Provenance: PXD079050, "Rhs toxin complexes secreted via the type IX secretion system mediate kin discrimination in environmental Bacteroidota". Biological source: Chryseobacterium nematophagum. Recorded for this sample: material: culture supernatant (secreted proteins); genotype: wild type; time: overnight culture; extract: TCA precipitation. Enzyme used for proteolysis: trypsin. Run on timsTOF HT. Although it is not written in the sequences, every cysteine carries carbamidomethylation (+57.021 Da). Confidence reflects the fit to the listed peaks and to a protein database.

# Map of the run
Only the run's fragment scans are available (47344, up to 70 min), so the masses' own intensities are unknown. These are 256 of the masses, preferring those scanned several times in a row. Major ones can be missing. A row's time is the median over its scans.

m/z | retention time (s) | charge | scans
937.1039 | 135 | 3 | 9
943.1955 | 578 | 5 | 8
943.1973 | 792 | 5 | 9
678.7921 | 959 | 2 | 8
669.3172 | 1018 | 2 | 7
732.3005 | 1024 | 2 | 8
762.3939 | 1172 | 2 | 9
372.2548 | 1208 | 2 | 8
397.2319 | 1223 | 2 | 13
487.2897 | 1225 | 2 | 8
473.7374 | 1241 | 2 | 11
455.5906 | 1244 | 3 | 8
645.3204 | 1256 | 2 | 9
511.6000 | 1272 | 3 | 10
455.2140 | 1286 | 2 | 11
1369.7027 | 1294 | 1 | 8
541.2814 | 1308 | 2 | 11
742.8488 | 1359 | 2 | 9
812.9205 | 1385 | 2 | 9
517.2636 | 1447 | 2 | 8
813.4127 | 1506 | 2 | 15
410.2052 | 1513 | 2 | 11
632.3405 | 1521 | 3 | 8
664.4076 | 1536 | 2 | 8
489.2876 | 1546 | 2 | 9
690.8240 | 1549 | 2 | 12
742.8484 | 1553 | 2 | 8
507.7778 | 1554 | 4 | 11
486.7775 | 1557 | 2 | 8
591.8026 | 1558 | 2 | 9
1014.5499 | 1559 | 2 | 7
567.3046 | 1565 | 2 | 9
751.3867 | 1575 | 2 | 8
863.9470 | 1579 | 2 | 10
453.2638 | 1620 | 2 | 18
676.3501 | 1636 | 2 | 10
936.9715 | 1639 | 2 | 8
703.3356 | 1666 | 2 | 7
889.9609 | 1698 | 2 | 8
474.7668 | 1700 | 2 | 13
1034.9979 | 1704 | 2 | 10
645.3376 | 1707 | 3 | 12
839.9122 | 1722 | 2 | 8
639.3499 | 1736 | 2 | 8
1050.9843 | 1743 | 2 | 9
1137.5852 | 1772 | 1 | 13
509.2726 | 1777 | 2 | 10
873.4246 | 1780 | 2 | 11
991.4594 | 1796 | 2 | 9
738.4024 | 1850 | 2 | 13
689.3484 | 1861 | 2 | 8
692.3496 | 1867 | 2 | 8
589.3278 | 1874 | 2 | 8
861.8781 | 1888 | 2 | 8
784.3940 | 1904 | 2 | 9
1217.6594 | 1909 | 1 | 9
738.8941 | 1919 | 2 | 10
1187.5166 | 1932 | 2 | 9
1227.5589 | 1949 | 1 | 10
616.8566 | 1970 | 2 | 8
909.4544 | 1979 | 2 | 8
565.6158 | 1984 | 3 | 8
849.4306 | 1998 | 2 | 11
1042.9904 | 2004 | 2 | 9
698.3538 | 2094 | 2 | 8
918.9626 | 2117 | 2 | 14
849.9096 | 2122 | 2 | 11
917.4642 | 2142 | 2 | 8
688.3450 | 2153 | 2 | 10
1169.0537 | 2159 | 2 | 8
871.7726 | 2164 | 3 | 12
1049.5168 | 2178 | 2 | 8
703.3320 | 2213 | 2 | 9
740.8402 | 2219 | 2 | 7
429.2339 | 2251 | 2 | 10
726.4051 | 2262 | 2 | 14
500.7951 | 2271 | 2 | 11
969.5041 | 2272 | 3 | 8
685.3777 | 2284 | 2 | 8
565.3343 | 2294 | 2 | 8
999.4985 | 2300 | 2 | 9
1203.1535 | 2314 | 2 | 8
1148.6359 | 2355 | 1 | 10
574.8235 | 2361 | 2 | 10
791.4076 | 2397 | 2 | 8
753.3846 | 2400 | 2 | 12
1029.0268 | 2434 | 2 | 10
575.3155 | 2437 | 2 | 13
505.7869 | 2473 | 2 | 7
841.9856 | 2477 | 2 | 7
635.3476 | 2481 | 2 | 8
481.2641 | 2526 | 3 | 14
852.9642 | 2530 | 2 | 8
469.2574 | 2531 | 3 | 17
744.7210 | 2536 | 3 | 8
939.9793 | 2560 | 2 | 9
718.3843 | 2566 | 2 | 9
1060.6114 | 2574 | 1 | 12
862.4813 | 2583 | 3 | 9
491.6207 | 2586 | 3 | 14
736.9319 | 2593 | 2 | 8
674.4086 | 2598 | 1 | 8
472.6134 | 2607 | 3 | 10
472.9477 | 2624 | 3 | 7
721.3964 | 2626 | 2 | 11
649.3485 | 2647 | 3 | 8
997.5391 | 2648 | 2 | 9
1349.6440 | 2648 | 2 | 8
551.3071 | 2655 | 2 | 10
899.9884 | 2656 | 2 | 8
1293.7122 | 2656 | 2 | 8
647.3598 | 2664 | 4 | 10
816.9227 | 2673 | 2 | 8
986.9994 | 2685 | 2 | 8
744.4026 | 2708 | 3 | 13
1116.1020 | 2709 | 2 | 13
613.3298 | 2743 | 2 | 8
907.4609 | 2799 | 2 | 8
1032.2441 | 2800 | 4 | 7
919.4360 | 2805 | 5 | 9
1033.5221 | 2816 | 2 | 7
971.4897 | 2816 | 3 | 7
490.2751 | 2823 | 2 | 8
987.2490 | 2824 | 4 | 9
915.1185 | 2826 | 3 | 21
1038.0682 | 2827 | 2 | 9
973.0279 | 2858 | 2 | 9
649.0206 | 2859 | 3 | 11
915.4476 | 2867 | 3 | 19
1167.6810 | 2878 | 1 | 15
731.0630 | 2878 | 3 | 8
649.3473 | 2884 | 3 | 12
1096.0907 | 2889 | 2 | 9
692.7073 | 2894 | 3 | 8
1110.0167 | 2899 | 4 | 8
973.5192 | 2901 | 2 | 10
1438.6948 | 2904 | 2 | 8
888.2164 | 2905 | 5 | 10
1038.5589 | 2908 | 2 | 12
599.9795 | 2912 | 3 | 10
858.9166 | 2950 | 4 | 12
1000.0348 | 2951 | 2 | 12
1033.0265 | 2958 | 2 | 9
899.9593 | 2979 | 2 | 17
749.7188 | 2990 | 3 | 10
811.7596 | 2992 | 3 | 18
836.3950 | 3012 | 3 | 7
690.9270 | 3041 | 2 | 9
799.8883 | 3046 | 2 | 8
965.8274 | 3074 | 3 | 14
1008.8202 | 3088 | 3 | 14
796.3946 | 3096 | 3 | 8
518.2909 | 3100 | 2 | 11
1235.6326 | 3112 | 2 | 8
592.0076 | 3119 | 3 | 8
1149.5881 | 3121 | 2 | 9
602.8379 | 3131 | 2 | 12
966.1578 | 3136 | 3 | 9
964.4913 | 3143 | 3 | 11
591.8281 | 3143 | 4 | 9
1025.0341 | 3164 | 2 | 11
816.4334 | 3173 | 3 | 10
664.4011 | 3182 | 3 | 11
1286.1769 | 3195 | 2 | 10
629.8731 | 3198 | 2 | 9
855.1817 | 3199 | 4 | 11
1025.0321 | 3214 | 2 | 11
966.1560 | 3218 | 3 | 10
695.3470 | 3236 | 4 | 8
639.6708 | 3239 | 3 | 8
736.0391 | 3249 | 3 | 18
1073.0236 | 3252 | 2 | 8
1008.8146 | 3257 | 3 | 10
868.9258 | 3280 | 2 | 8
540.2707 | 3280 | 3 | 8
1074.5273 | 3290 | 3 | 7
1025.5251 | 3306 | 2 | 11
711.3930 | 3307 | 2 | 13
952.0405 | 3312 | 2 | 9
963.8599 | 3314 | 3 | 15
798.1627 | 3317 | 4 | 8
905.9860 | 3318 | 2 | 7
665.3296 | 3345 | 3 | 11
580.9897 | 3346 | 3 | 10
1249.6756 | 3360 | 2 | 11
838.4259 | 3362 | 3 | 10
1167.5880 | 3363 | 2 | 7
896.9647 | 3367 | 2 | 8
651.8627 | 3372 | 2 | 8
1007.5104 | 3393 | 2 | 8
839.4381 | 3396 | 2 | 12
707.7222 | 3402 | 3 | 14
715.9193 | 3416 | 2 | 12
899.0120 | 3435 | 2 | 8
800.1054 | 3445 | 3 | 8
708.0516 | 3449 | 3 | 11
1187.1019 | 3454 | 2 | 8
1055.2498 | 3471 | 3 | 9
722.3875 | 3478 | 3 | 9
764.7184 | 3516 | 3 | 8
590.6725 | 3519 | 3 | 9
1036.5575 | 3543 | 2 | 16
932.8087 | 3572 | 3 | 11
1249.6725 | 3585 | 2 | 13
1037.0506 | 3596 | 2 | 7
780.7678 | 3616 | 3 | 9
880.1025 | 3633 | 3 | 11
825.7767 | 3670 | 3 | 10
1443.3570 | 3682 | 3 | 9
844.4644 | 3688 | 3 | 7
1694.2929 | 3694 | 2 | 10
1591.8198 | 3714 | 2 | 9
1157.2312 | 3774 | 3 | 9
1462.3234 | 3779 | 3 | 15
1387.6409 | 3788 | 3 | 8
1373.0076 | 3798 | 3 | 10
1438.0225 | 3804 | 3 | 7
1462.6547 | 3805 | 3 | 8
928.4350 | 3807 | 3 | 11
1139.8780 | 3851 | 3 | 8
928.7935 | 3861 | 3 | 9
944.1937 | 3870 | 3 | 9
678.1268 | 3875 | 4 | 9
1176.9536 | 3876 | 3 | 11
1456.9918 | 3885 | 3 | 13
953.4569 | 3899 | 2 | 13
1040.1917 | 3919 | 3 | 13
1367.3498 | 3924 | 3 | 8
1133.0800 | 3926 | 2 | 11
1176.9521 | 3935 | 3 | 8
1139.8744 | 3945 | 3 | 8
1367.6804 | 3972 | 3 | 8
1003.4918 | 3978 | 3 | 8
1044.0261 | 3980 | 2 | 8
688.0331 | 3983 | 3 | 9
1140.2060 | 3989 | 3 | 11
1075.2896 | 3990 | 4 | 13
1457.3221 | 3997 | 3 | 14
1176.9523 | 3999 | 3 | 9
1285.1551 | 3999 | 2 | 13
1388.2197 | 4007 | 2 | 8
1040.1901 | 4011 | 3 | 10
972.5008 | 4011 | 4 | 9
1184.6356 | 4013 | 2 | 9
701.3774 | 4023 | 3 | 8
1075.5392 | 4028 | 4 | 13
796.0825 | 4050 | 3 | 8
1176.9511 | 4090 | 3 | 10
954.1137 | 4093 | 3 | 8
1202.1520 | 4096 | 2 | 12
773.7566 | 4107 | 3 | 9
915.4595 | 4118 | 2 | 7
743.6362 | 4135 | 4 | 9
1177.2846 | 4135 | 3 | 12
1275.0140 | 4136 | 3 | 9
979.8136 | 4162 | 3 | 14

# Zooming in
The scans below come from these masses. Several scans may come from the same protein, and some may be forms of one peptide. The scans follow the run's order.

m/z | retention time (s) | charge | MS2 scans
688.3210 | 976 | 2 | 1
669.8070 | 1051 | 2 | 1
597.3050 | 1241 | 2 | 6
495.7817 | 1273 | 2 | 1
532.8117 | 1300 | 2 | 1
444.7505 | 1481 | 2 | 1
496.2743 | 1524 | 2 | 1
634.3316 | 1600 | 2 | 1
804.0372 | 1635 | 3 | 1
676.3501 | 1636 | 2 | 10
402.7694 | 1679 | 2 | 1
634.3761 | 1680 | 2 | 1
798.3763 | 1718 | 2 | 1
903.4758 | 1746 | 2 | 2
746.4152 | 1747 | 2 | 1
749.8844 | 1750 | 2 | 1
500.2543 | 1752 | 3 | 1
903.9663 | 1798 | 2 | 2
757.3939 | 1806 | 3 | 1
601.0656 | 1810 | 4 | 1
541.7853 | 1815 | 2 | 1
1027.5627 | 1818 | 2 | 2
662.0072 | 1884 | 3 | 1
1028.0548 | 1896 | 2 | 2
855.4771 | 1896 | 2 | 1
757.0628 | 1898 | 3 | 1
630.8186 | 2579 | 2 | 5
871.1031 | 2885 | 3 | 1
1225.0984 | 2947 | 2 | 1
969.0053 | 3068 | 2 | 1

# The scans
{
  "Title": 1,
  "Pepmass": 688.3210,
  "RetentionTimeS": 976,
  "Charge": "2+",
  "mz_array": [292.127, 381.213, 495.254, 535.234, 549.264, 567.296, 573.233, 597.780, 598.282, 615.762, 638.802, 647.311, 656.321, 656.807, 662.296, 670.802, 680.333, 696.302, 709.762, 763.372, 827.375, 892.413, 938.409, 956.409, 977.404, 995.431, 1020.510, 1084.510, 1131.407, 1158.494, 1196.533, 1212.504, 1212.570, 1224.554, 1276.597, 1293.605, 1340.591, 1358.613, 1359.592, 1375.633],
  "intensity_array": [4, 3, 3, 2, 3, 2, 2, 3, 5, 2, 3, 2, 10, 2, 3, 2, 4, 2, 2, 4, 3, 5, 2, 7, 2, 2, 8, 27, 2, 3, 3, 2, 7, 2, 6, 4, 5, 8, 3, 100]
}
Ions assigned: y3 = 381.213, y4 = 495.254, y6 = 680.333, y7 = 827.375, y8 = 956.409, y9 = 1084.510, y10 = 1212.570, b2 = 292.127, b4 = 549.264, b5 = 696.302, b8 = 995.431, b9 = 1158.494, y7-64 = 763.372, y8-64 = 892.413, y8-18 = 938.409, y9-64 = 1020.510, y10-18^2 = 597.780, y10-17^2 = 598.282, b8-18 = 977.404, b10-17 = 1212.504, precursor-64^2 = 656.321, precursor = 1375.633
Shortlist:
1. YQKEM[Oxidation]NANYAK - 99%
From: Teneurin-like YD-shell domain-containing protein (D1632_10710, A0A3M7LBY0)

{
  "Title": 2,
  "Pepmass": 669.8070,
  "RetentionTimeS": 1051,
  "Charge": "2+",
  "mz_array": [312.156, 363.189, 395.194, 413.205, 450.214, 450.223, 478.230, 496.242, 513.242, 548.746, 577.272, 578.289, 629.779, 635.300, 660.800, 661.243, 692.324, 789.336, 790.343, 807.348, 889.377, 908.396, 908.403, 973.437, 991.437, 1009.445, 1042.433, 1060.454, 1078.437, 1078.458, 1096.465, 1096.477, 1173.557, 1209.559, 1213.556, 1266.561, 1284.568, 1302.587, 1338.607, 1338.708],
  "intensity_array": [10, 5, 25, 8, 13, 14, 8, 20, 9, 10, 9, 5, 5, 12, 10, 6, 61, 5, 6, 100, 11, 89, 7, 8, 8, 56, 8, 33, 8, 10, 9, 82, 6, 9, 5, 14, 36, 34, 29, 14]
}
Ions assigned: y3 = 363.189, y4 = 450.223, y6 = 635.300, y7 = 692.324, y8 = 807.348, y9 = 908.396, y10 = 1009.445, y11 = 1096.477, y11^2 = 548.746, y12 = 1209.559, y8-18 = 789.336, y10-18 = 991.437, y11-18 = 1078.458, b3-18 = 312.156, b4-18 = 413.205, b11-17 = 1060.454, precursor-18^2 = 660.800, precursor = 1338.607
Shortlist:
1. ELSTTDGGQSTDK - 99%
From: Teneurin-like YD-shell domain-containing protein (D1632_10710, A0A3M7LBY0)

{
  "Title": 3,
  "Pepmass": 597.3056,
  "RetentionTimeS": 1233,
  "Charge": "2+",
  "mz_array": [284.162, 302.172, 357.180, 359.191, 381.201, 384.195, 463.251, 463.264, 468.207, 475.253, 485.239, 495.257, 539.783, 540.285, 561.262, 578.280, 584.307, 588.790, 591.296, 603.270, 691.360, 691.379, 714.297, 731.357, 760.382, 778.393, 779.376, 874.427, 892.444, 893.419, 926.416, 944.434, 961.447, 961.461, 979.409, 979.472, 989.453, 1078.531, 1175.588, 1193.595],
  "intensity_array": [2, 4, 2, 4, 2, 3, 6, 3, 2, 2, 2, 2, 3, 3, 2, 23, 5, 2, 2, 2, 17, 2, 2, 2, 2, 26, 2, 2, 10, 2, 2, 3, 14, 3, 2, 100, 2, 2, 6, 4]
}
Ions assigned: y4 = 463.251, y5 = 578.280, y6 = 691.360, y7 = 778.393, y8 = 892.444, y9 = 979.472, b3 = 302.172, b7 = 731.357, y3-17 = 359.191, y7-18 = 760.382, y8-18 = 874.427, y9-18 = 961.461, b3-18 = 284.162, b5-18 = 485.239, precursor-17^2 = 588.790, precursor = 1193.595
Shortlist:
1. TISNSIDSQTK - 99%
From: Teneurin-like YD-shell domain-containing protein (D1632_10710, A0A3M7LBY0)

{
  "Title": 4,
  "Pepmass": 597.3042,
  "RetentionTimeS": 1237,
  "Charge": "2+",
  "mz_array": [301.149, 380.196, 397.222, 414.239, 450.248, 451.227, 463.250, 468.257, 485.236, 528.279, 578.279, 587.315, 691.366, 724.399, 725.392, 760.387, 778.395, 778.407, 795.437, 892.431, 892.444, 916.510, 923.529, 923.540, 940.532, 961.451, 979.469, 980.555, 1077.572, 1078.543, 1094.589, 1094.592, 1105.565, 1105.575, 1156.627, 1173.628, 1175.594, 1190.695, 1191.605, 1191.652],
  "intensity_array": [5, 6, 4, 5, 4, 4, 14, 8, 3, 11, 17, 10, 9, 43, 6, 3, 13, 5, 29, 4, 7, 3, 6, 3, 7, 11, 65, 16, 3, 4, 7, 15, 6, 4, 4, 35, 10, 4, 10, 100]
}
Same precursor as scan 3 and at about the same time. Recurring here: that scan's y4, y5, y6, y7, y8 and y9.
Ions assigned: y4 = 463.250, y5 = 578.279, y6 = 691.366, y7 = 778.395, y8 = 892.431, y9 = 979.469, y7-18 = 760.387, y9-18 = 961.451, b5-18 = 485.236
Shortlist:
1. TISNSIDSQTK - 99%
From: Teneurin-like YD-shell domain-containing protein (D1632_10710, A0A3M7LBY0)

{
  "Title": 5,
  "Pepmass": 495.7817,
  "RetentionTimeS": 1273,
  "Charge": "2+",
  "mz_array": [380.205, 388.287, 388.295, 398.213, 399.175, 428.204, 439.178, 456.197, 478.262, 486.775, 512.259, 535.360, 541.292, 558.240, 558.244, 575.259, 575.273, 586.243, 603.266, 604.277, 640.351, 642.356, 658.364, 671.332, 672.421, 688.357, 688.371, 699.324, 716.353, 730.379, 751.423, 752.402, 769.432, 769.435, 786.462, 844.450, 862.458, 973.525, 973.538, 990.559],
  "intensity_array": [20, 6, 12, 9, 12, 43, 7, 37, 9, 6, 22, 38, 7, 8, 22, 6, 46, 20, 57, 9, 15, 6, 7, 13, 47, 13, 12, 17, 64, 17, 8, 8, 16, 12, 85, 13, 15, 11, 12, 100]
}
Ions assigned: y3 = 388.295, y4 = 535.360, y5 = 672.421, y6 = 786.462, b4 = 456.197, b5 = 603.266, b6 = 716.353, b7 = 844.450, y6-17 = 769.435, b4-17 = 439.178, b5-17 = 586.243, b6-17 = 699.324, a4 = 428.204, a5 = 575.273, a6 = 688.357, precursor-18^2 = 486.775, precursor = 990.559, internal NHFL = 512.259
Shortlist:
1. GFNHFLKK - 99%
From: Teneurin-like YD-shell domain-containing protein (D1632_10710, A0A3M7LBY0)

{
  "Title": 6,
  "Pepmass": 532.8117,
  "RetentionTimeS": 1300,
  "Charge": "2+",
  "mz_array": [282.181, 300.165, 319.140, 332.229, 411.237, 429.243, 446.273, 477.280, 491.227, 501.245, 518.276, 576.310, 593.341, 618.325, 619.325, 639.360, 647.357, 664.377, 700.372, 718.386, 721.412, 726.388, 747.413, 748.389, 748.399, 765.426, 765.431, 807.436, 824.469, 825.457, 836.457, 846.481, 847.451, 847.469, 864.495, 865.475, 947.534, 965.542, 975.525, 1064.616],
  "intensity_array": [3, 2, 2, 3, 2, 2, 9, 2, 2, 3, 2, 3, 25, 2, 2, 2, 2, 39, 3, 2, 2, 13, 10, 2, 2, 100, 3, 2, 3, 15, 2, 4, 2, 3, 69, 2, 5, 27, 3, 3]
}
Ions assigned: y3 = 332.229, y4 = 446.273, y5 = 593.341, y6 = 664.377, y7 = 765.426, y8 = 864.495, y9 = 965.542, y4-17 = 429.243, y5-17 = 576.310, y6-17 = 647.357, y7-18 = 747.413, y7-17 = 748.399, y8-18 = 846.481, y8-17 = 847.469, y9-18 = 947.534, b3-18 = 282.181, precursor = 1064.616, internal NGK = 300.165, internal FNG = 319.140
Shortlist:
1. VTVTAFNGKK - 99%
From: Teneurin-like YD-shell domain-containing protein (D1632_10710, A0A3M7LBY0)

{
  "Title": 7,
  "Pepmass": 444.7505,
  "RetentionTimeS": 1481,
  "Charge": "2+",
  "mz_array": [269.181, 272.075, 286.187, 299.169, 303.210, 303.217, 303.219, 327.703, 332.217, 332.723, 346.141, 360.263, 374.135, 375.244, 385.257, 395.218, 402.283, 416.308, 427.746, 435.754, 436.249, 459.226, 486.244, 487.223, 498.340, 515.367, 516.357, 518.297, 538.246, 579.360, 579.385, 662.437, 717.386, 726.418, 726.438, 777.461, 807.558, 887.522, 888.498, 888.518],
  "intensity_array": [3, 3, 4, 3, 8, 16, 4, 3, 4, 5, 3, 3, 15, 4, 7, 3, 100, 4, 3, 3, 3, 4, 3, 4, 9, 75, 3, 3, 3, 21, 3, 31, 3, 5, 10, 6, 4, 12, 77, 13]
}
Ions assigned: y2 = 303.217, y3 = 402.283, y4 = 515.367, y5 = 662.437, y6 = 777.461, b3 = 374.135, b4 = 487.223, y2-17 = 286.187, y3-17 = 385.257, y4-17 = 498.340, a3 = 346.141, a4 = 459.226, precursor = 888.498
Shortlist:
1. [Gln->pyro-Glu]-QDFLVKR - 70%
2. [Gln->pyro-Glu]-QDLFVKR - 5%
These differ by one swap of neighbours.

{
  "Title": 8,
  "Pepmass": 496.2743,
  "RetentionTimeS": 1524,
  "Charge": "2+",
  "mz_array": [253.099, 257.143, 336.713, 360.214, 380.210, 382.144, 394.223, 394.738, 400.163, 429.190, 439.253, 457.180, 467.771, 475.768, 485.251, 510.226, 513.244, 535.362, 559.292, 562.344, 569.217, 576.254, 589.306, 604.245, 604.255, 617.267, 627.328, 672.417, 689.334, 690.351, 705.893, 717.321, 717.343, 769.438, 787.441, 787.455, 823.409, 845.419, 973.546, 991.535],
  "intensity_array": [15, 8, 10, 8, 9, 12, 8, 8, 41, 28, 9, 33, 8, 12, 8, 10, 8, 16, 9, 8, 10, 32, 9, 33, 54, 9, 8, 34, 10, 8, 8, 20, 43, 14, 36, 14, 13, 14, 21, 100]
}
Compared with scan 5, this peptide measures about 0.99 Da heavier. The peaks in common include that scan's y4 and y5. Moved by the same mass: that scan's b4 to 457.180, b5 to 604.255, b6 to 717.343, b7 to 845.419, y6 to 787.441.
Ions assigned: y4 = 535.362, y5 = 672.417, y5^2 = 336.713, y6 = 787.441, y6^2 = 394.223, b4 = 457.180, b5 = 604.255, b6 = 717.343, b7 = 845.419, a4 = 429.190, a5 = 576.254, a6 = 689.334, precursor = 991.535, internal FN[Deamidated]H = 400.163, internal N[Deamidated]HFL = 513.244
Shortlist:
1. GFN[Deamidated]HFLKK - 99%
From: Teneurin-like YD-shell domain-containing protein (D1632_10710, A0A3M7LBY0)

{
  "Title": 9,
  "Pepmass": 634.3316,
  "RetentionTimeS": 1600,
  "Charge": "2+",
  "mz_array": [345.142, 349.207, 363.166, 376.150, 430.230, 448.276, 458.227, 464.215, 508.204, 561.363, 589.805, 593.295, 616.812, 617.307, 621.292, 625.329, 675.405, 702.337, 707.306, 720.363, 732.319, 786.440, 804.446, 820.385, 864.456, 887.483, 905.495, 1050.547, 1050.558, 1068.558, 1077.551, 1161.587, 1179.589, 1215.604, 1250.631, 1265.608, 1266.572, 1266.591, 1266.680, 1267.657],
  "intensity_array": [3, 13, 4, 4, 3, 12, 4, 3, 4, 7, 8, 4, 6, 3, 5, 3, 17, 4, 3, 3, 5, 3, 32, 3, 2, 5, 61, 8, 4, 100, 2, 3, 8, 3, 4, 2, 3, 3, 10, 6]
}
Ions assigned: y3 = 349.207, y4 = 448.276, y5 = 561.363, y6 = 675.405, y7 = 804.446, y8 = 905.495, y9 = 1068.558, b3 = 363.166, b4 = 464.215, b6 = 707.306, b7 = 820.385, y7-18 = 786.440, y8-18 = 887.483, y9-18 = 1050.547, y10-17 = 1179.589, y10-18^2 = 589.805, precursor-18^2 = 625.329, precursor = 1267.657, internal TEN = 345.142, internal TENI = 458.227, internal YTEN = 508.204
Shortlist:
1. AQYTENIVTTK - 99%
From: Teneurin-like YD-shell domain-containing protein (D1632_10710, A0A3M7LBY0)

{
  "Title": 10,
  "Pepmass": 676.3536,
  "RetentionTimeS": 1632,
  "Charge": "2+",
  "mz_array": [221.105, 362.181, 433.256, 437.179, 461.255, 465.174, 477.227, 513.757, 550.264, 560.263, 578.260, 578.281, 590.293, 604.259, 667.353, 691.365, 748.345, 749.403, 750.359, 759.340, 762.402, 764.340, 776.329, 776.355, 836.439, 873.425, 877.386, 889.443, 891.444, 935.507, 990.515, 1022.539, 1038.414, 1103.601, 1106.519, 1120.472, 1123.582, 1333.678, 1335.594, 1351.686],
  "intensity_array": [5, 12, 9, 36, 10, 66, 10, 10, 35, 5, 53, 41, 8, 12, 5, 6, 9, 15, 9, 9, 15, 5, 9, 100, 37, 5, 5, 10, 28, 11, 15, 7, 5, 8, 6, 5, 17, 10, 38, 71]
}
Ions assigned: y7 = 749.403, y8 = 836.439, y9 = 935.507, y10 = 1022.539, y11 = 1123.582, precursor-18^2 = 667.353
Shortlist:
1. VETSVSGLTTTEK - 90%
From: Teneurin-like YD-shell domain-containing protein (D1632_10710, A0A3M7LBY0)

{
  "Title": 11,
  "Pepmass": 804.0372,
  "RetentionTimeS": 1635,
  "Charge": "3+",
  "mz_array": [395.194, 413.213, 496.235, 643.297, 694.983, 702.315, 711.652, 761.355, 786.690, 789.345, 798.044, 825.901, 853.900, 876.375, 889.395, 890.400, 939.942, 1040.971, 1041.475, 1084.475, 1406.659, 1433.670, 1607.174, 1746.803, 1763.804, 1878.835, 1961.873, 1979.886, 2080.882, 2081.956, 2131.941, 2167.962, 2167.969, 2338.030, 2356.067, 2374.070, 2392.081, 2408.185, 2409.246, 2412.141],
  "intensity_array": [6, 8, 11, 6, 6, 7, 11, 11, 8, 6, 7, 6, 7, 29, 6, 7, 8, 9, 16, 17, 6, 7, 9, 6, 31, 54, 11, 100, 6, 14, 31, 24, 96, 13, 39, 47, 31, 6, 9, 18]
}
Against scan 2, the neutral mass is about 1071.49 Da heavier. Moved by the same mass, divided by the ion's charge: scan 2's y7 to 1763.804 (y16 here), y8 to 1878.835 (y17 here), y9 to 1979.886 (y18 here), y11 to 2167.962 (y20 here), y11^2 to 1084.475 (y20^2 here).
Ions assigned: y6 = 789.345, y7 = 876.375, y13^2 = 761.355, y15^2 = 853.900, y16 = 1763.804, y17 = 1878.835, y18 = 1979.886, y19^2 = 1040.971, y20 = 2167.962, y20^2 = 1084.475, b9 = 889.395, y16-17 = 1746.803, y18-18 = 1961.873, b14-18^2 = 702.315, b20-18 = 2131.941, b9+i = 890.400, y19^2+i = 1041.475
Shortlist:
1. ELSTTDGGQSTDKTISYSYDNK - 90%
From: Teneurin-like YD-shell domain-containing protein (D1632_10710, A0A3M7LBY0)

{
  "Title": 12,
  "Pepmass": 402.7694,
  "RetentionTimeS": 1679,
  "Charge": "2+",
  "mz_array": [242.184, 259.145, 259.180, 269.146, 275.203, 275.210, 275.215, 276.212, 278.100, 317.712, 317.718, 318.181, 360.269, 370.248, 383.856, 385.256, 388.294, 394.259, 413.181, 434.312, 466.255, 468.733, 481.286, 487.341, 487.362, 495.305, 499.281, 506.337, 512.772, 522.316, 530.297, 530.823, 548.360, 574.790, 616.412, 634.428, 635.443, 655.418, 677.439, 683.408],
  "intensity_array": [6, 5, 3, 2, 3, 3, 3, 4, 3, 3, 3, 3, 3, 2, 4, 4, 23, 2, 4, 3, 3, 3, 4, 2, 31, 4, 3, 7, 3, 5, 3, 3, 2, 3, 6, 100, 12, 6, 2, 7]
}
Ions assigned: y2 = 275.210, y3 = 388.294, y4 = 487.362, y5 = 634.428, y5^2 = 317.718, b3 = 318.181, precursor-17^2 = 394.259
Shortlist:
1. GIFVIKK - 95%
From: Teneurin-like YD-shell domain-containing protein (D1632_10710, A0A3M7LBY0)

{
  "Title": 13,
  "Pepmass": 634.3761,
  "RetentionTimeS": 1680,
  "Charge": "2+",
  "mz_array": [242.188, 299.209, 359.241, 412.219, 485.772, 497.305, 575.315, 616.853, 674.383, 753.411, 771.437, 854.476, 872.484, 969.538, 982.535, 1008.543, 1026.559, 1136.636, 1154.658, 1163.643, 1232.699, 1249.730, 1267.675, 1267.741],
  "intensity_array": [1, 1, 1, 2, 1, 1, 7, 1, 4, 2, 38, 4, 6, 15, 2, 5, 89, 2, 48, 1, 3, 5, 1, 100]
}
Ions assigned: y3 = 359.241, y5 = 575.315, y6 = 674.383, y7 = 771.437, y8 = 872.484, y9 = 969.538, y10 = 1026.559, y11 = 1154.658, b2 = 242.188, b3 = 299.209, b5 = 497.305, y8-18 = 854.476, y10-18 = 1008.543, y11-18 = 1136.636, precursor = 1267.741
Shortlist:
1. IKGPTPVSELAR - 99%
From: Teneurin-like YD-shell domain-containing protein (D1632_10710, A0A3M7LBY0)

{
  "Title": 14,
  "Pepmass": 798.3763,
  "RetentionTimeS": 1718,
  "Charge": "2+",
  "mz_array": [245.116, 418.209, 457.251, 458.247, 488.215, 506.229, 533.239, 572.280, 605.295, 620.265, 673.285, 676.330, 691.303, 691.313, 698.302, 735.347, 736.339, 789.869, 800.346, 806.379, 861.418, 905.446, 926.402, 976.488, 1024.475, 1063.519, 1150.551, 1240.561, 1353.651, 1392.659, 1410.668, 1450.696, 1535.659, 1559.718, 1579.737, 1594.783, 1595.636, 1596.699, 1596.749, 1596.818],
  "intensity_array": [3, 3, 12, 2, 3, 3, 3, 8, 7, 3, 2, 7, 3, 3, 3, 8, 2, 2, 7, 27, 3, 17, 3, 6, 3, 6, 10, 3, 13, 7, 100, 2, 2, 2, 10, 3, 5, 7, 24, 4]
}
Ions assigned: y4 = 457.251, y5 = 572.280, y6 = 735.347, y7 = 806.379, y8 = 905.446, y9 = 976.488, y10 = 1063.519, y11 = 1150.551, y13 = 1410.668, b5 = 533.239, b6 = 620.265, b7 = 691.303, b9 = 861.418, b10 = 1024.475, y13-18 = 1392.659, b7-18 = 673.285, precursor-17^2 = 789.869, internal PYSSA = 506.229, internal PYSSAV = 605.295
Shortlist:
1. GQPYSSAVAYDPQGR - 99%
From: Teneurin-like YD-shell domain-containing protein (D1632_10710, A0A3M7LBY0)

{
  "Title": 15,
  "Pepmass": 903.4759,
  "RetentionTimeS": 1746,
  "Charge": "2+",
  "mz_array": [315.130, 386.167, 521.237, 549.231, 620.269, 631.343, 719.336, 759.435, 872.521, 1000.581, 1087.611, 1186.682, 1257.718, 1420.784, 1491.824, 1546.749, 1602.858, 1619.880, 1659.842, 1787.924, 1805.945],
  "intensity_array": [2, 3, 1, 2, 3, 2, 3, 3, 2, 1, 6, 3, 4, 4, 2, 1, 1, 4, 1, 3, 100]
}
Ions assigned: y5 = 631.343, y6 = 759.435, y7 = 872.521, y8 = 1000.581, y9 = 1087.611, y10 = 1186.682, y11 = 1257.718, y12 = 1420.784, y13 = 1491.824, y14 = 1619.880, b3 = 315.130, b4 = 386.167, b5 = 549.231, b6 = 620.269, b7 = 719.336, b14 = 1546.749, b15 = 1659.842, y14-17 = 1602.858, a5 = 521.237, precursor = 1805.945
Shortlist:
1. ADQAYAVSQLKQENIK - 99%
From: Teneurin-like YD-shell domain-containing protein (D1632_10710, A0A3M7LBY0)

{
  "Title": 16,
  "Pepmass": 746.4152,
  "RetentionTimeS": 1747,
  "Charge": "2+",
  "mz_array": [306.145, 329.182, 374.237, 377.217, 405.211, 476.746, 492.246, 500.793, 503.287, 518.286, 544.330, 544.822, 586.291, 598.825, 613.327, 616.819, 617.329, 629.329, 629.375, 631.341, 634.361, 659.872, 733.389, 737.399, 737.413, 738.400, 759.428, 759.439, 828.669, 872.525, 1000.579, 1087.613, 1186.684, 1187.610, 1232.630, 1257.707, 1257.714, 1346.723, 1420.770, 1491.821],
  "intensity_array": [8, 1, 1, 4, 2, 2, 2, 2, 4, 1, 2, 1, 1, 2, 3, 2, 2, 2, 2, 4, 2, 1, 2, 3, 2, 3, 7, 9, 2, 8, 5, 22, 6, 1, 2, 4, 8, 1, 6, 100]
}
Compared with scan 15, the neutral mass is about 314.12 Da lighter. The peaks in common include that scan's y5, y6, y7, y8, y9, y10, y11 and y12. Moved by the same mass: scan 15's b6 to 306.145 (b3 here), b7 to 405.211 (b4 here), b14 to 1232.630 (b11 here).
Ions assigned: y3 = 374.237, y4 = 503.287, y5 = 631.341, y6 = 759.439, y7 = 872.525, y8 = 1000.579, y8^2 = 500.793, y9 = 1087.613, y10 = 1186.684, y11 = 1257.714, y12 = 1420.770, b3 = 306.145, b4 = 405.211, b5 = 492.246, b7 = 733.389, b11 = 1232.630, b11^2 = 616.819, y5-18 = 613.327, a4 = 377.217, precursor-18^2 = 737.413, precursor = 1491.821, internal SQL = 329.182
Shortlist:
1. AYAVSQLKQENIK - 99%
From: Teneurin-like YD-shell domain-containing protein (D1632_10710, A0A3M7LBY0)

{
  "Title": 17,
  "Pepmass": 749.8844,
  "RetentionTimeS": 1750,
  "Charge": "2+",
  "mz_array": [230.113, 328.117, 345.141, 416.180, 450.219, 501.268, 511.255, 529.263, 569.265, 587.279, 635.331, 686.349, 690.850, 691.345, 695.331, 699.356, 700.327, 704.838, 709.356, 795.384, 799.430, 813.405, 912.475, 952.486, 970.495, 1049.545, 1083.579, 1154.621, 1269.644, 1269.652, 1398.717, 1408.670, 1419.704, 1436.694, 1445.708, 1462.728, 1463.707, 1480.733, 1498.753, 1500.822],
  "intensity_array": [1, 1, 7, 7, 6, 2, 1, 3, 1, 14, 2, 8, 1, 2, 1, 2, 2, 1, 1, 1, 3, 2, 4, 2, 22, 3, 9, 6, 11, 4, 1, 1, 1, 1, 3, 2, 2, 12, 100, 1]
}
Ions assigned: y4 = 450.219, y5 = 587.279, y6 = 686.349, y7 = 799.430, y9 = 970.495, y10 = 1083.579, y11 = 1154.621, y12 = 1269.644, y12^2 = 635.331, y13^2 = 699.356, b2 = 230.113, b3 = 345.141, b4 = 416.180, b5 = 529.263, b7 = 700.327, b8 = 813.405, b9 = 912.475, b10 = 1049.545, y9-18 = 952.486, y13-17^2 = 690.850, b3-17 = 328.117, b5-18 = 511.255, b6-17 = 569.265, a5 = 501.268, precursor = 1498.753
Shortlist:
1. TQDALGNIVHSTDK - 99%
From: Teneurin-like YD-shell domain-containing protein (D1632_10710, A0A3M7LBY0)

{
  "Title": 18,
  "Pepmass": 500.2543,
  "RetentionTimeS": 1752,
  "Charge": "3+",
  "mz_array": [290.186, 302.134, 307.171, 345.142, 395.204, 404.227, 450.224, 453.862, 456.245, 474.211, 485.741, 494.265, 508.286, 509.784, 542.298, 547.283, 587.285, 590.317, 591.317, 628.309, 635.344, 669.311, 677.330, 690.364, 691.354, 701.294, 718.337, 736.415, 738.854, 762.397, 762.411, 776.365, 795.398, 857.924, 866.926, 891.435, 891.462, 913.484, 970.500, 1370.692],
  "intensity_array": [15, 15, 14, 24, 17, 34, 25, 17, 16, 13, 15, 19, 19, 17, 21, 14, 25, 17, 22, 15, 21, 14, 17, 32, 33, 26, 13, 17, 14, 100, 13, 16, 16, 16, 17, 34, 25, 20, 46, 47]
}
The same neutral mass as scan 17, in a different charge state and at about the same time. Shared peaks include scan 17's b3, y4, y5 and y9.
Ions assigned: y4 = 450.224, y5 = 587.285, y8 = 913.484, y9 = 970.500, y10^2 = 542.298, b3 = 345.142, y13-18^2 = 690.364, b8-18 = 795.398
Shortlist:
1. TQDALGNIVHSTDK - 90%
From: Teneurin-like YD-shell domain-containing protein (D1632_10710, A0A3M7LBY0)

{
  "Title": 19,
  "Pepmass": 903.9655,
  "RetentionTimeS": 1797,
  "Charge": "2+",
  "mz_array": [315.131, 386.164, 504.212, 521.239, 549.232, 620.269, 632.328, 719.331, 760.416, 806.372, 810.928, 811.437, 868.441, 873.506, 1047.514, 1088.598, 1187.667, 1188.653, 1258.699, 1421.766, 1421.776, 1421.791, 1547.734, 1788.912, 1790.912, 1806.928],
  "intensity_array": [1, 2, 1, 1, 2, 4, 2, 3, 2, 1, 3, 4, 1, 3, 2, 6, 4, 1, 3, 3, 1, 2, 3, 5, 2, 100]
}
Relative to scan 15, the neutral mass is about 0.98 Da heavier. The peaks in common include scan 15's b3, b4, b5, b6 and b7. Shifted by that mass: scan 15's b14 to 1547.734, y5 to 632.328, y6 to 760.416, y7 to 873.506, y9 to 1088.598.
Ions assigned: y5 = 632.328, y6 = 760.416, y7 = 873.506, y9 = 1088.598, y10 = 1187.667, y11 = 1258.699, y12 = 1421.766, y14^2 = 810.928, y15^2 = 868.441, b3 = 315.131, b4 = 386.164, b5 = 549.232, b6 = 620.269, b7 = 719.331, b8 = 806.372, b10 = 1047.514, b14 = 1547.734, a5 = 521.239, precursor = 1806.928
Shortlist:
1. ADQAYAVSQLKQ[Deamidated]ENIK - 50%
2. ADQAYAVSQLKQEN[Deamidated]IK - 45%
Localization is not certain.
From: Teneurin-like YD-shell domain-containing protein (D1632_10710, A0A3M7LBY0)

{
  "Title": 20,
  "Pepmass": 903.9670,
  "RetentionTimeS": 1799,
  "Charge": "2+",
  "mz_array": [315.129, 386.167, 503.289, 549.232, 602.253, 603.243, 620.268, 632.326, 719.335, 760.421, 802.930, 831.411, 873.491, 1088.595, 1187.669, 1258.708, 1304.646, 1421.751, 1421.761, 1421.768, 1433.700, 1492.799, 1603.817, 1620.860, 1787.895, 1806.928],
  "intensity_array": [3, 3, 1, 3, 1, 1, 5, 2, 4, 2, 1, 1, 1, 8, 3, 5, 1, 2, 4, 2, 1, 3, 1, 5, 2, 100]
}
Against scan 15, the neutral mass is about 0.98 Da heavier. The peaks in common include that scan's b3, b4, b5, b6 and b7. Moved by the same mass: that scan's y5 to 632.326, y6 to 760.421, y9 to 1088.595, y10 to 1187.669, y11 to 1258.708.
Ions assigned: y4 = 503.289, y5 = 632.326, y6 = 760.421, y9 = 1088.595, y10 = 1187.669, y11 = 1258.708, y12 = 1421.761, y13 = 1492.799, y14 = 1620.860, b3 = 315.129, b4 = 386.167, b5 = 549.232, b6 = 620.268, b7 = 719.335, b12 = 1304.646, b13 = 1433.700, y14-17 = 1603.817, b6-18 = 602.253, b6-17 = 603.243, precursor = 1806.928
Shortlist:
1. ADQAYAVSQLKQ[Deamidated]ENIK - 99%
From: Teneurin-like YD-shell domain-containing protein (D1632_10710, A0A3M7LBY0)

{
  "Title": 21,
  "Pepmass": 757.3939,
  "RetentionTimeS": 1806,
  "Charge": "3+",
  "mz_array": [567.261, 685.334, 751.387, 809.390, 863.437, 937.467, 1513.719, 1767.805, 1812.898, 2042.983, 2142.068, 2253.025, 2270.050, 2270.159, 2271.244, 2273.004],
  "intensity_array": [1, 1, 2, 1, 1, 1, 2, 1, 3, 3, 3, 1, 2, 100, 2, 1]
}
Ions assigned: y5 = 567.261, y7 = 809.390, y8 = 937.467, y12^2 = 685.334, y16^2 = 863.437, y17 = 1812.898, y19 = 2042.983, y20 = 2142.068, precursor-18^3 = 751.387, precursor = 2270.159
Shortlist:
1. KVETSVSGLTTTEKELN[Deamidated]GYGR - 80%
From: Teneurin-like YD-shell domain-containing protein (D1632_10710, A0A3M7LBY0), if the peptide is right

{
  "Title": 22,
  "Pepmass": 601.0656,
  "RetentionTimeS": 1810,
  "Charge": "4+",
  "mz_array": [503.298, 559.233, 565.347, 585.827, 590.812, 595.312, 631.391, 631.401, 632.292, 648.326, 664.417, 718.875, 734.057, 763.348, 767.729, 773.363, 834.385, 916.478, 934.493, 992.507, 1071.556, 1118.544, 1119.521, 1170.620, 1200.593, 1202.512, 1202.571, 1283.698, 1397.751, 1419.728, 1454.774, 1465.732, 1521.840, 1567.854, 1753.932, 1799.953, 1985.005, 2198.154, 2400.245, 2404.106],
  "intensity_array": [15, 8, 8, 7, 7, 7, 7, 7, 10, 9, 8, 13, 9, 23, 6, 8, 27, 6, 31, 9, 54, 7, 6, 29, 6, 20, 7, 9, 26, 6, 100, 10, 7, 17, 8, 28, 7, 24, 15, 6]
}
Ions assigned: y5 = 503.298, y6 = 631.391, y9 = 934.493, y10 = 1071.556, y11 = 1170.620, y12 = 1283.698, y13 = 1397.751, y14 = 1454.774, y15 = 1567.854, y17 = 1753.932, y19^2 = 992.507, b6 = 648.326, b7 = 763.348, b8 = 834.385, b11 = 1118.544, y9-18 = 916.478, y14-18^2 = 718.875
Shortlist:
1. TTSKTQ[Deamidated]DALGNIVHSTDKGGTIR - 95%
From: Teneurin-like YD-shell domain-containing protein (D1632_10710, A0A3M7LBY0)

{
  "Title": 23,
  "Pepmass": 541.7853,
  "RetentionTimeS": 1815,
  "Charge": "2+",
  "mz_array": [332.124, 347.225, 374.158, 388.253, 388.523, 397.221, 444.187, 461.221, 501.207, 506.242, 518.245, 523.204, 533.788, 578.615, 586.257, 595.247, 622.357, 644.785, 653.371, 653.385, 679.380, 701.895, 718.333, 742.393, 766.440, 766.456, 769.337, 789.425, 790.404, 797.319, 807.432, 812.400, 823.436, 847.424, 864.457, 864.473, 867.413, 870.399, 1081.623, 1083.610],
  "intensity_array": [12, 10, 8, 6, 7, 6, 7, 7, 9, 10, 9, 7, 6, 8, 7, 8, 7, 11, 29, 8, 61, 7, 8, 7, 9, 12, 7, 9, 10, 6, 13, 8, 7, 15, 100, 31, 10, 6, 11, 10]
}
Ions assigned: y3 = 347.225, y5 = 622.357, y6 = 679.380, y7 = 807.432, y8 = 864.457, b5 = 461.221, y7-18 = 789.425, y7-17 = 790.404, y8-17 = 847.424, b5-17 = 444.187, b7-18 = 718.333
Shortlist:
1. AFGQGQFISK - 99%
From: Teneurin-like YD-shell domain-containing protein (D1632_10710, A0A3M7LBY0)

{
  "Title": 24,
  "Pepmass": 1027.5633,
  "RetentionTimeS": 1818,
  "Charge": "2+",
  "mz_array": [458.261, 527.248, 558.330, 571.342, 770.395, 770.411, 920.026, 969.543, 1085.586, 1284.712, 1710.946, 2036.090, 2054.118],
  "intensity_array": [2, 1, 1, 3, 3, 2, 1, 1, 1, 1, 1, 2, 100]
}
Ions assigned: y5 = 558.330, y7 = 770.411, y10 = 1085.586, b4 = 458.261, b5 = 571.342, b10 = 969.543, b13 = 1284.712, precursor = 2054.118
Shortlist:
1. TDKLIGGNAVTTIPDADKPK - 90%
From: Teneurin-like YD-shell domain-containing protein (D1632_10710, A0A3M7LBY0)

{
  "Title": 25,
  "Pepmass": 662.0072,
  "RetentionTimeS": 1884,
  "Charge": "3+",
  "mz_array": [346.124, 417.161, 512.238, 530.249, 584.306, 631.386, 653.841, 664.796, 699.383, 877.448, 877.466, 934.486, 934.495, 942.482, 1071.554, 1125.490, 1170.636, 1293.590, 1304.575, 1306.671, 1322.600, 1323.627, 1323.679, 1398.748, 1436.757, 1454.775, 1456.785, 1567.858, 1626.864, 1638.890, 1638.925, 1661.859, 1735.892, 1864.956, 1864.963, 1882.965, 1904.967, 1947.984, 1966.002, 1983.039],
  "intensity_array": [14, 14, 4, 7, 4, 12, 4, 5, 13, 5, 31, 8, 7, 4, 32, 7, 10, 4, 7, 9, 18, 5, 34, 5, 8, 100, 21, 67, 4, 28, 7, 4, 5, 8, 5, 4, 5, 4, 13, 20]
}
Relative to scan 22, this peptide measures about 417.23 Da lighter. Shared peaks include scan 22's y6, y9, y10, y11, y14 and y15. Moved by the same mass: that scan's b8 to 417.161 (b4 here).
Ions assigned: y6 = 631.386, y9 = 934.495, y10 = 1071.554, y11 = 1170.636, y13^2 = 699.383, y14 = 1454.775, y15 = 1567.858, y16 = 1638.890, y17^2 = 877.466, y18 = 1882.965, b3 = 346.124, b4 = 417.161, b5 = 530.249, y14-18 = 1436.757, y17-18 = 1735.892, y18-18 = 1864.956, b5-18 = 512.238
Shortlist:
1. TQ[Deamidated]DALGNIVHSTDKGGTIR - 98%
From: Teneurin-like YD-shell domain-containing protein (D1632_10710, A0A3M7LBY0)

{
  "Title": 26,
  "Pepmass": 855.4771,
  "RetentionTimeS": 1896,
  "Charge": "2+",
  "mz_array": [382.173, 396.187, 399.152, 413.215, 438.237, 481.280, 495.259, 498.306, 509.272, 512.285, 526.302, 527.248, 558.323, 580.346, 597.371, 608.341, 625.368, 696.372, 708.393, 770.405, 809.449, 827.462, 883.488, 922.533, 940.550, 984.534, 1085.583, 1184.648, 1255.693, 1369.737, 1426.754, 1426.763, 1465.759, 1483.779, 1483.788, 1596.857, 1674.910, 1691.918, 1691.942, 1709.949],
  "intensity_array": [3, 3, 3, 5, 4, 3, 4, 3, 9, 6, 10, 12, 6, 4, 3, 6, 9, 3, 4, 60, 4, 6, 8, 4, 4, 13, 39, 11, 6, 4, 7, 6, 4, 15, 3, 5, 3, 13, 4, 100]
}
Relative to scan 24, this peptide measures about 344.17 Da lighter. Recurring here: scan 24's y5, y7 and y10. Shifted by that mass: scan 24's b10 to 625.368 (b7 here), b13 to 940.550 (b10 here).
Ions assigned: y5 = 558.323, y7 = 770.405, y8 = 883.488, y9 = 984.534, y10 = 1085.583, y11 = 1184.648, y12 = 1255.693, y13 = 1369.737, y14 = 1426.754, y15 = 1483.779, y16 = 1596.857, b6 = 526.302, b7 = 625.368, b9 = 827.462, b10 = 940.550, y15-18 = 1465.759, b5-17 = 438.237, b6-17 = 509.272, b7-17 = 608.341, b9-18 = 809.449, b10-18 = 922.533, a6 = 498.306, a7 = 597.371, precursor = 1709.949, internal PDAD = 399.152, internal PDADK = 527.248
Shortlist:
1. LIGGNAVTTIPDADKPK - 99%
From: Teneurin-like YD-shell domain-containing protein (D1632_10710, A0A3M7LBY0)

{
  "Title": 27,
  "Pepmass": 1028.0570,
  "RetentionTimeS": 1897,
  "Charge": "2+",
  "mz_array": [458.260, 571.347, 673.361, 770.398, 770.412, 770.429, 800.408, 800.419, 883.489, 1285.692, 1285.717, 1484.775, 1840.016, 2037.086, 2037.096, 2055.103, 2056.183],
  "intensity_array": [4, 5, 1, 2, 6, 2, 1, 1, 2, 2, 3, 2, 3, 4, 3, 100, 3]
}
Against scan 24, the neutral mass is about 0.99 Da heavier. Recurring here: scan 24's b4, b5 and y7. Shifted by that mass: scan 24's b13 to 1285.692.
Ions assigned: y6 = 673.361, y7 = 770.398, y8 = 883.489, y15 = 1484.775, b4 = 458.260, b5 = 571.347, b8 = 800.419, b13 = 1285.692, precursor = 2055.103
Shortlist:
1. TDKLIGGN[Deamidated]AVTTIPDADKPK - 85%
From: Teneurin-like YD-shell domain-containing protein (D1632_10710, A0A3M7LBY0)

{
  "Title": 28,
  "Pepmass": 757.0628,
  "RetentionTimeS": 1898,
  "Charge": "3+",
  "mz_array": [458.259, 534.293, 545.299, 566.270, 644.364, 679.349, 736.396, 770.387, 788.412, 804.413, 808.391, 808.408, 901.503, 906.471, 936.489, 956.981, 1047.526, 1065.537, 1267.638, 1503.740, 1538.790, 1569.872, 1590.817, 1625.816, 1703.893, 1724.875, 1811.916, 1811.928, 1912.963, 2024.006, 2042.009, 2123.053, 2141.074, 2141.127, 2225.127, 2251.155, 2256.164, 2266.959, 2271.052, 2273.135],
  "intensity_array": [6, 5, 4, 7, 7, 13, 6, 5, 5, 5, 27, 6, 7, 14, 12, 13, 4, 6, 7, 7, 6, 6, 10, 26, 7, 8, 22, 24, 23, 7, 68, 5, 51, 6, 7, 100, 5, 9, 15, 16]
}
Ions assigned: y5 = 566.270, y6 = 679.349, y7 = 808.391, y8 = 936.489, y9 = 1065.537, y11 = 1267.638, y14 = 1538.790, y15 = 1625.816, y16 = 1724.875, y17 = 1811.916, y17^2 = 906.471, y18 = 1912.963, y18^2 = 956.981, y19 = 2042.009, y20 = 2141.074, b4 = 458.259, b5 = 545.299, b6 = 644.364, b8 = 788.412, b9 = 901.503, b15 = 1590.817, b16 = 1703.893, y9-18 = 1047.526, y15-18^2 = 804.413, y19-18 = 2024.006, y20-18 = 2123.053
Shortlist:
1. KVETSVSGLTTTEKELNGYGR - 99%
From: Teneurin-like YD-shell domain-containing protein (D1632_10710, A0A3M7LBY0)

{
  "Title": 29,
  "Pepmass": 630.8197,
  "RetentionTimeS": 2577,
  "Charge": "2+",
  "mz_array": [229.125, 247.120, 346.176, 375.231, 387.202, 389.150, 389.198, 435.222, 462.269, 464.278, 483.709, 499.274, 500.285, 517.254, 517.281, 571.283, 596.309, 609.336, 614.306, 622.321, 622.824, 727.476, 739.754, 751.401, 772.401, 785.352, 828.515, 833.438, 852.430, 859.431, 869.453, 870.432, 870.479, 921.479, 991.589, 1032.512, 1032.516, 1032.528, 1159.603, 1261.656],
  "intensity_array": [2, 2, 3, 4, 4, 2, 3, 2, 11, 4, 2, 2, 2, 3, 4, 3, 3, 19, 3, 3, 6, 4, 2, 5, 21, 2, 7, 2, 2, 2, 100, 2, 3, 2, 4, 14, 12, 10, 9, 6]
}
Ions assigned: y4 = 462.269, y5 = 609.336, y6 = 772.401, y7 = 869.453, y8 = 1032.516, y7-17 = 852.430, internal FSLS = 435.222
Shortlist:
1. EVYPYFSLSR - 99%
From: Teneurin-like YD-shell domain-containing protein (D1632_10710, A0A3M7LBY0)

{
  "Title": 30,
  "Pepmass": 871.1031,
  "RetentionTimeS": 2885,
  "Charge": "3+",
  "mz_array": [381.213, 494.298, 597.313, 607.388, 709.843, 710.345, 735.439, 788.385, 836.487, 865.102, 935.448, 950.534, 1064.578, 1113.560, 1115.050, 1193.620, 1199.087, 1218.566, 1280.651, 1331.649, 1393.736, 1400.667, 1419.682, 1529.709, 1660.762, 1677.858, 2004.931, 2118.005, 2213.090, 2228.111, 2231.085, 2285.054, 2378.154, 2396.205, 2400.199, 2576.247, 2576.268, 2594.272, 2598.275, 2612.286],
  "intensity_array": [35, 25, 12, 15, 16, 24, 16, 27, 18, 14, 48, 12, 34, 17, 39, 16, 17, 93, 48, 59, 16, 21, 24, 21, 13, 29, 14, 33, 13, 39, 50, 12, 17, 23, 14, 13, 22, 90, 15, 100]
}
Ions assigned: y3 = 381.213, y4 = 494.298, y5 = 607.388, y6 = 735.439, y7 = 836.487, y8 = 950.534, y9 = 1064.578, y10 = 1193.620, y10^2 = 597.313, y11 = 1280.651, y12 = 1393.736, y21 = 2396.205, b7 = 788.385, b8 = 935.448, b11 = 1218.566, b12 = 1331.649, b13^2 = 709.843, b18 = 2004.931, b19 = 2118.005, b20 = 2231.085, b13-18 = 1400.667, b14-18 = 1529.709, b20-18 = 2213.090, precursor-18^3 = 865.102, b13^2+i = 710.345
Shortlist:
1. TNDESKIFPADISENNTQLLSFK - 99%
From: Teneurin-like YD-shell domain-containing protein (D1632_10710, A0A3M7LBY0)

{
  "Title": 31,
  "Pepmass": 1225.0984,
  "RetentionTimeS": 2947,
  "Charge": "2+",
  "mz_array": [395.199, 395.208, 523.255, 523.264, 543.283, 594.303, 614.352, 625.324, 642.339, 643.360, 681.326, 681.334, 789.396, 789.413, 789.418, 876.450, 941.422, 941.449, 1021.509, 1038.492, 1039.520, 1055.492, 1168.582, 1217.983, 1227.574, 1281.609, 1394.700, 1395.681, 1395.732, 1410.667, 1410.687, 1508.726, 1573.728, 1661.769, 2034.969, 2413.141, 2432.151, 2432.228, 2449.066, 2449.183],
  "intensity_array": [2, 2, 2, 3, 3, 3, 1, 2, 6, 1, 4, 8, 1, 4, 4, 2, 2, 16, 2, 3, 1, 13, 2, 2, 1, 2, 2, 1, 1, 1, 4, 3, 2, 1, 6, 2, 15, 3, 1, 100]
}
Ions assigned: y3 = 395.208, y4 = 523.264, y5 = 594.303, y6 = 681.334, y8 = 941.449, y9 = 1055.492, y10 = 1168.582, y12 = 1410.667, y13 = 1573.728, y17 = 2034.969, b5 = 543.283, b6 = 642.339, b7 = 789.413, b8 = 876.450, b9 = 1039.520, b11 = 1281.609, b12 = 1394.700, b13 = 1508.726, b6-17 = 625.324, b9-18 = 1021.509, a6 = 614.352, precursor = 2449.183
Shortlist:
1. SDIVQVFSYNQINPYSAQGYR - 99%
From: Teneurin-like YD-shell domain-containing protein (D1632_10710, A0A3M7LBY0)

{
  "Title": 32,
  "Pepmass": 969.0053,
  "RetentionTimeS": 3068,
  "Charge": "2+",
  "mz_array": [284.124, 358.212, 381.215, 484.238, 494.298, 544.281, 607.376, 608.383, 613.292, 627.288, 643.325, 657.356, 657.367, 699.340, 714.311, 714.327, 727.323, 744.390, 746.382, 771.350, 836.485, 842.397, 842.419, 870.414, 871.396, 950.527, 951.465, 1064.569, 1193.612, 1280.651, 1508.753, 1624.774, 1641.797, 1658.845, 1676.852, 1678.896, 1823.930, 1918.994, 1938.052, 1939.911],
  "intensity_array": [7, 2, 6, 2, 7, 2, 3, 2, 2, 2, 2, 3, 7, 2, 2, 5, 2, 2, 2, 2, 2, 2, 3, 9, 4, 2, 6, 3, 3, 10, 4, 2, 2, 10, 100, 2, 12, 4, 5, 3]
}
Against scan 30, this peptide measures about 674.29 Da lighter. Shared peaks include that scan's y3, y4, y5, y7, y8, y9, y10 and y11. Moved by the same mass: that scan's b11 to 544.281 (b5 here), b12 to 657.356 (b6 here).
Ions assigned: y3 = 381.215, y4 = 494.298, y5 = 607.376, y7 = 836.485, y8 = 950.527, y9 = 1064.569, y10 = 1193.612, y11 = 1280.651, y13 = 1508.753, y15 = 1676.852, y16 = 1823.930, b3 = 358.212, b5 = 544.281, b6 = 657.356, b7 = 744.390, y13-17^2 = 746.382, y15-18 = 1658.845, internal PAD = 284.124, internal PADIS = 484.238, y5+i = 608.383
Shortlist:
1. IFPADISENNTQLLSFK - 99%
From: Teneurin-like YD-shell domain-containing protein (D1632_10710, A0A3M7LBY0)

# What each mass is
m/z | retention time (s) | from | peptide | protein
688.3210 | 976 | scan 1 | YQKEM[Oxidation]NANYAK | Teneurin-like YD-shell domain-containing protein (A0A3M7LBY0)
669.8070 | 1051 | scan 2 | ELSTTDGGQSTDK | Teneurin-like YD-shell domain-containing protein (A0A3M7LBY0)
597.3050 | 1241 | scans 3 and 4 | TISNSIDSQTK | Teneurin-like YD-shell domain-containing protein (A0A3M7LBY0)
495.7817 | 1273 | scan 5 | GFNHFLKK | Teneurin-like YD-shell domain-containing protein (A0A3M7LBY0)
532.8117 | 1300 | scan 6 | VTVTAFNGKK | Teneurin-like YD-shell domain-containing protein (A0A3M7LBY0)
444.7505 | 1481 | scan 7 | [Gln->pyro-Glu]-QDFLVKR (uncertain) | -
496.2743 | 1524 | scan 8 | GFN[Deamidated]HFLKK | Teneurin-like YD-shell domain-containing protein (A0A3M7LBY0)
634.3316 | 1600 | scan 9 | AQYTENIVTTK | Teneurin-like YD-shell domain-containing protein (A0A3M7LBY0)
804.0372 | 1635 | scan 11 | ELSTTDGGQSTDKTISYSYDNK | Teneurin-like YD-shell domain-containing protein (A0A3M7LBY0)
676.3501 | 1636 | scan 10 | VETSVSGLTTTEK | Teneurin-like YD-shell domain-containing protein (A0A3M7LBY0)
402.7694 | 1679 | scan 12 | GIFVIKK | Teneurin-like YD-shell domain-containing protein (A0A3M7LBY0)
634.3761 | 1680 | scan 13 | IKGPTPVSELAR | Teneurin-like YD-shell domain-containing protein (A0A3M7LBY0)
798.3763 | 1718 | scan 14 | GQPYSSAVAYDPQGR | Teneurin-like YD-shell domain-containing protein (A0A3M7LBY0)
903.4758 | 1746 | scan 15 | ADQAYAVSQLKQENIK | Teneurin-like YD-shell domain-containing protein (A0A3M7LBY0)
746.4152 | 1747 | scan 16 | AYAVSQLKQENIK | Teneurin-like YD-shell domain-containing protein (A0A3M7LBY0)
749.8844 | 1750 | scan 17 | TQDALGNIVHSTDK | Teneurin-like YD-shell domain-containing protein (A0A3M7LBY0)
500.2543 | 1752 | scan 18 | TQDALGNIVHSTDK | Teneurin-like YD-shell domain-containing protein (A0A3M7LBY0)
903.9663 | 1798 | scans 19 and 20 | ADQAYAVSQLKQ[Deamidated]ENIK | Teneurin-like YD-shell domain-containing protein (A0A3M7LBY0)
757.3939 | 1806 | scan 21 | KVETSVSGLTTTEKELN[Deamidated]GYGR (uncertain) | Teneurin-like YD-shell domain-containing protein (A0A3M7LBY0), if the peptide is right
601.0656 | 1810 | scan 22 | TTSKTQ[Deamidated]DALGNIVHSTDKGGTIR | Teneurin-like YD-shell domain-containing protein (A0A3M7LBY0)
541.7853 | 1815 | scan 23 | AFGQGQFISK | Teneurin-like YD-shell domain-containing protein (A0A3M7LBY0)
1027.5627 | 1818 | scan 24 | TDKLIGGNAVTTIPDADKPK | Teneurin-like YD-shell domain-containing protein (A0A3M7LBY0)
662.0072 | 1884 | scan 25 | TQ[Deamidated]DALGNIVHSTDKGGTIR | Teneurin-like YD-shell domain-containing protein (A0A3M7LBY0)
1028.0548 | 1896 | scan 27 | TDKLIGGN[Deamidated]AVTTIPDADKPK | Teneurin-like YD-shell domain-containing protein (A0A3M7LBY0)
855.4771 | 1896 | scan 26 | LIGGNAVTTIPDADKPK | Teneurin-like YD-shell domain-containing protein (A0A3M7LBY0)
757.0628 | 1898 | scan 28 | KVETSVSGLTTTEKELNGYGR | Teneurin-like YD-shell domain-containing protein (A0A3M7LBY0)
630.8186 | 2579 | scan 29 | EVYPYFSLSR | Teneurin-like YD-shell domain-containing protein (A0A3M7LBY0)
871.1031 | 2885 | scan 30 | TNDESKIFPADISENNTQLLSFK | Teneurin-like YD-shell domain-containing protein (A0A3M7LBY0)
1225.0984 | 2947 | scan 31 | SDIVQVFSYNQINPYSAQGYR | Teneurin-like YD-shell domain-containing protein (A0A3M7LBY0)
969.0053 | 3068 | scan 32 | IFPADISENNTQLLSFK | Teneurin-like YD-shell domain-containing protein (A0A3M7LBY0)

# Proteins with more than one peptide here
- Scans 1, 2, 3, 4, 5, 6, 8, 9, 10, 11, 12, 13, 14, 15, 16, 17, 18, 19, 20, 22, 23, 24, 25, 26, 27, 28, 29, 30, 31 and 32: 24 peptides of Teneurin-like YD-shell domain-containing protein (D1632_10710, A0A3M7LBY0). These scans cover residues 6-13, 21-31, 49-69, 140-151, 186-211, 271-293, 299-318, 444-454, 464-470, 561-570, 610-662, 674-684, 737-758 and 770-784 of its 1336 residues. Scan 21 may belong here too.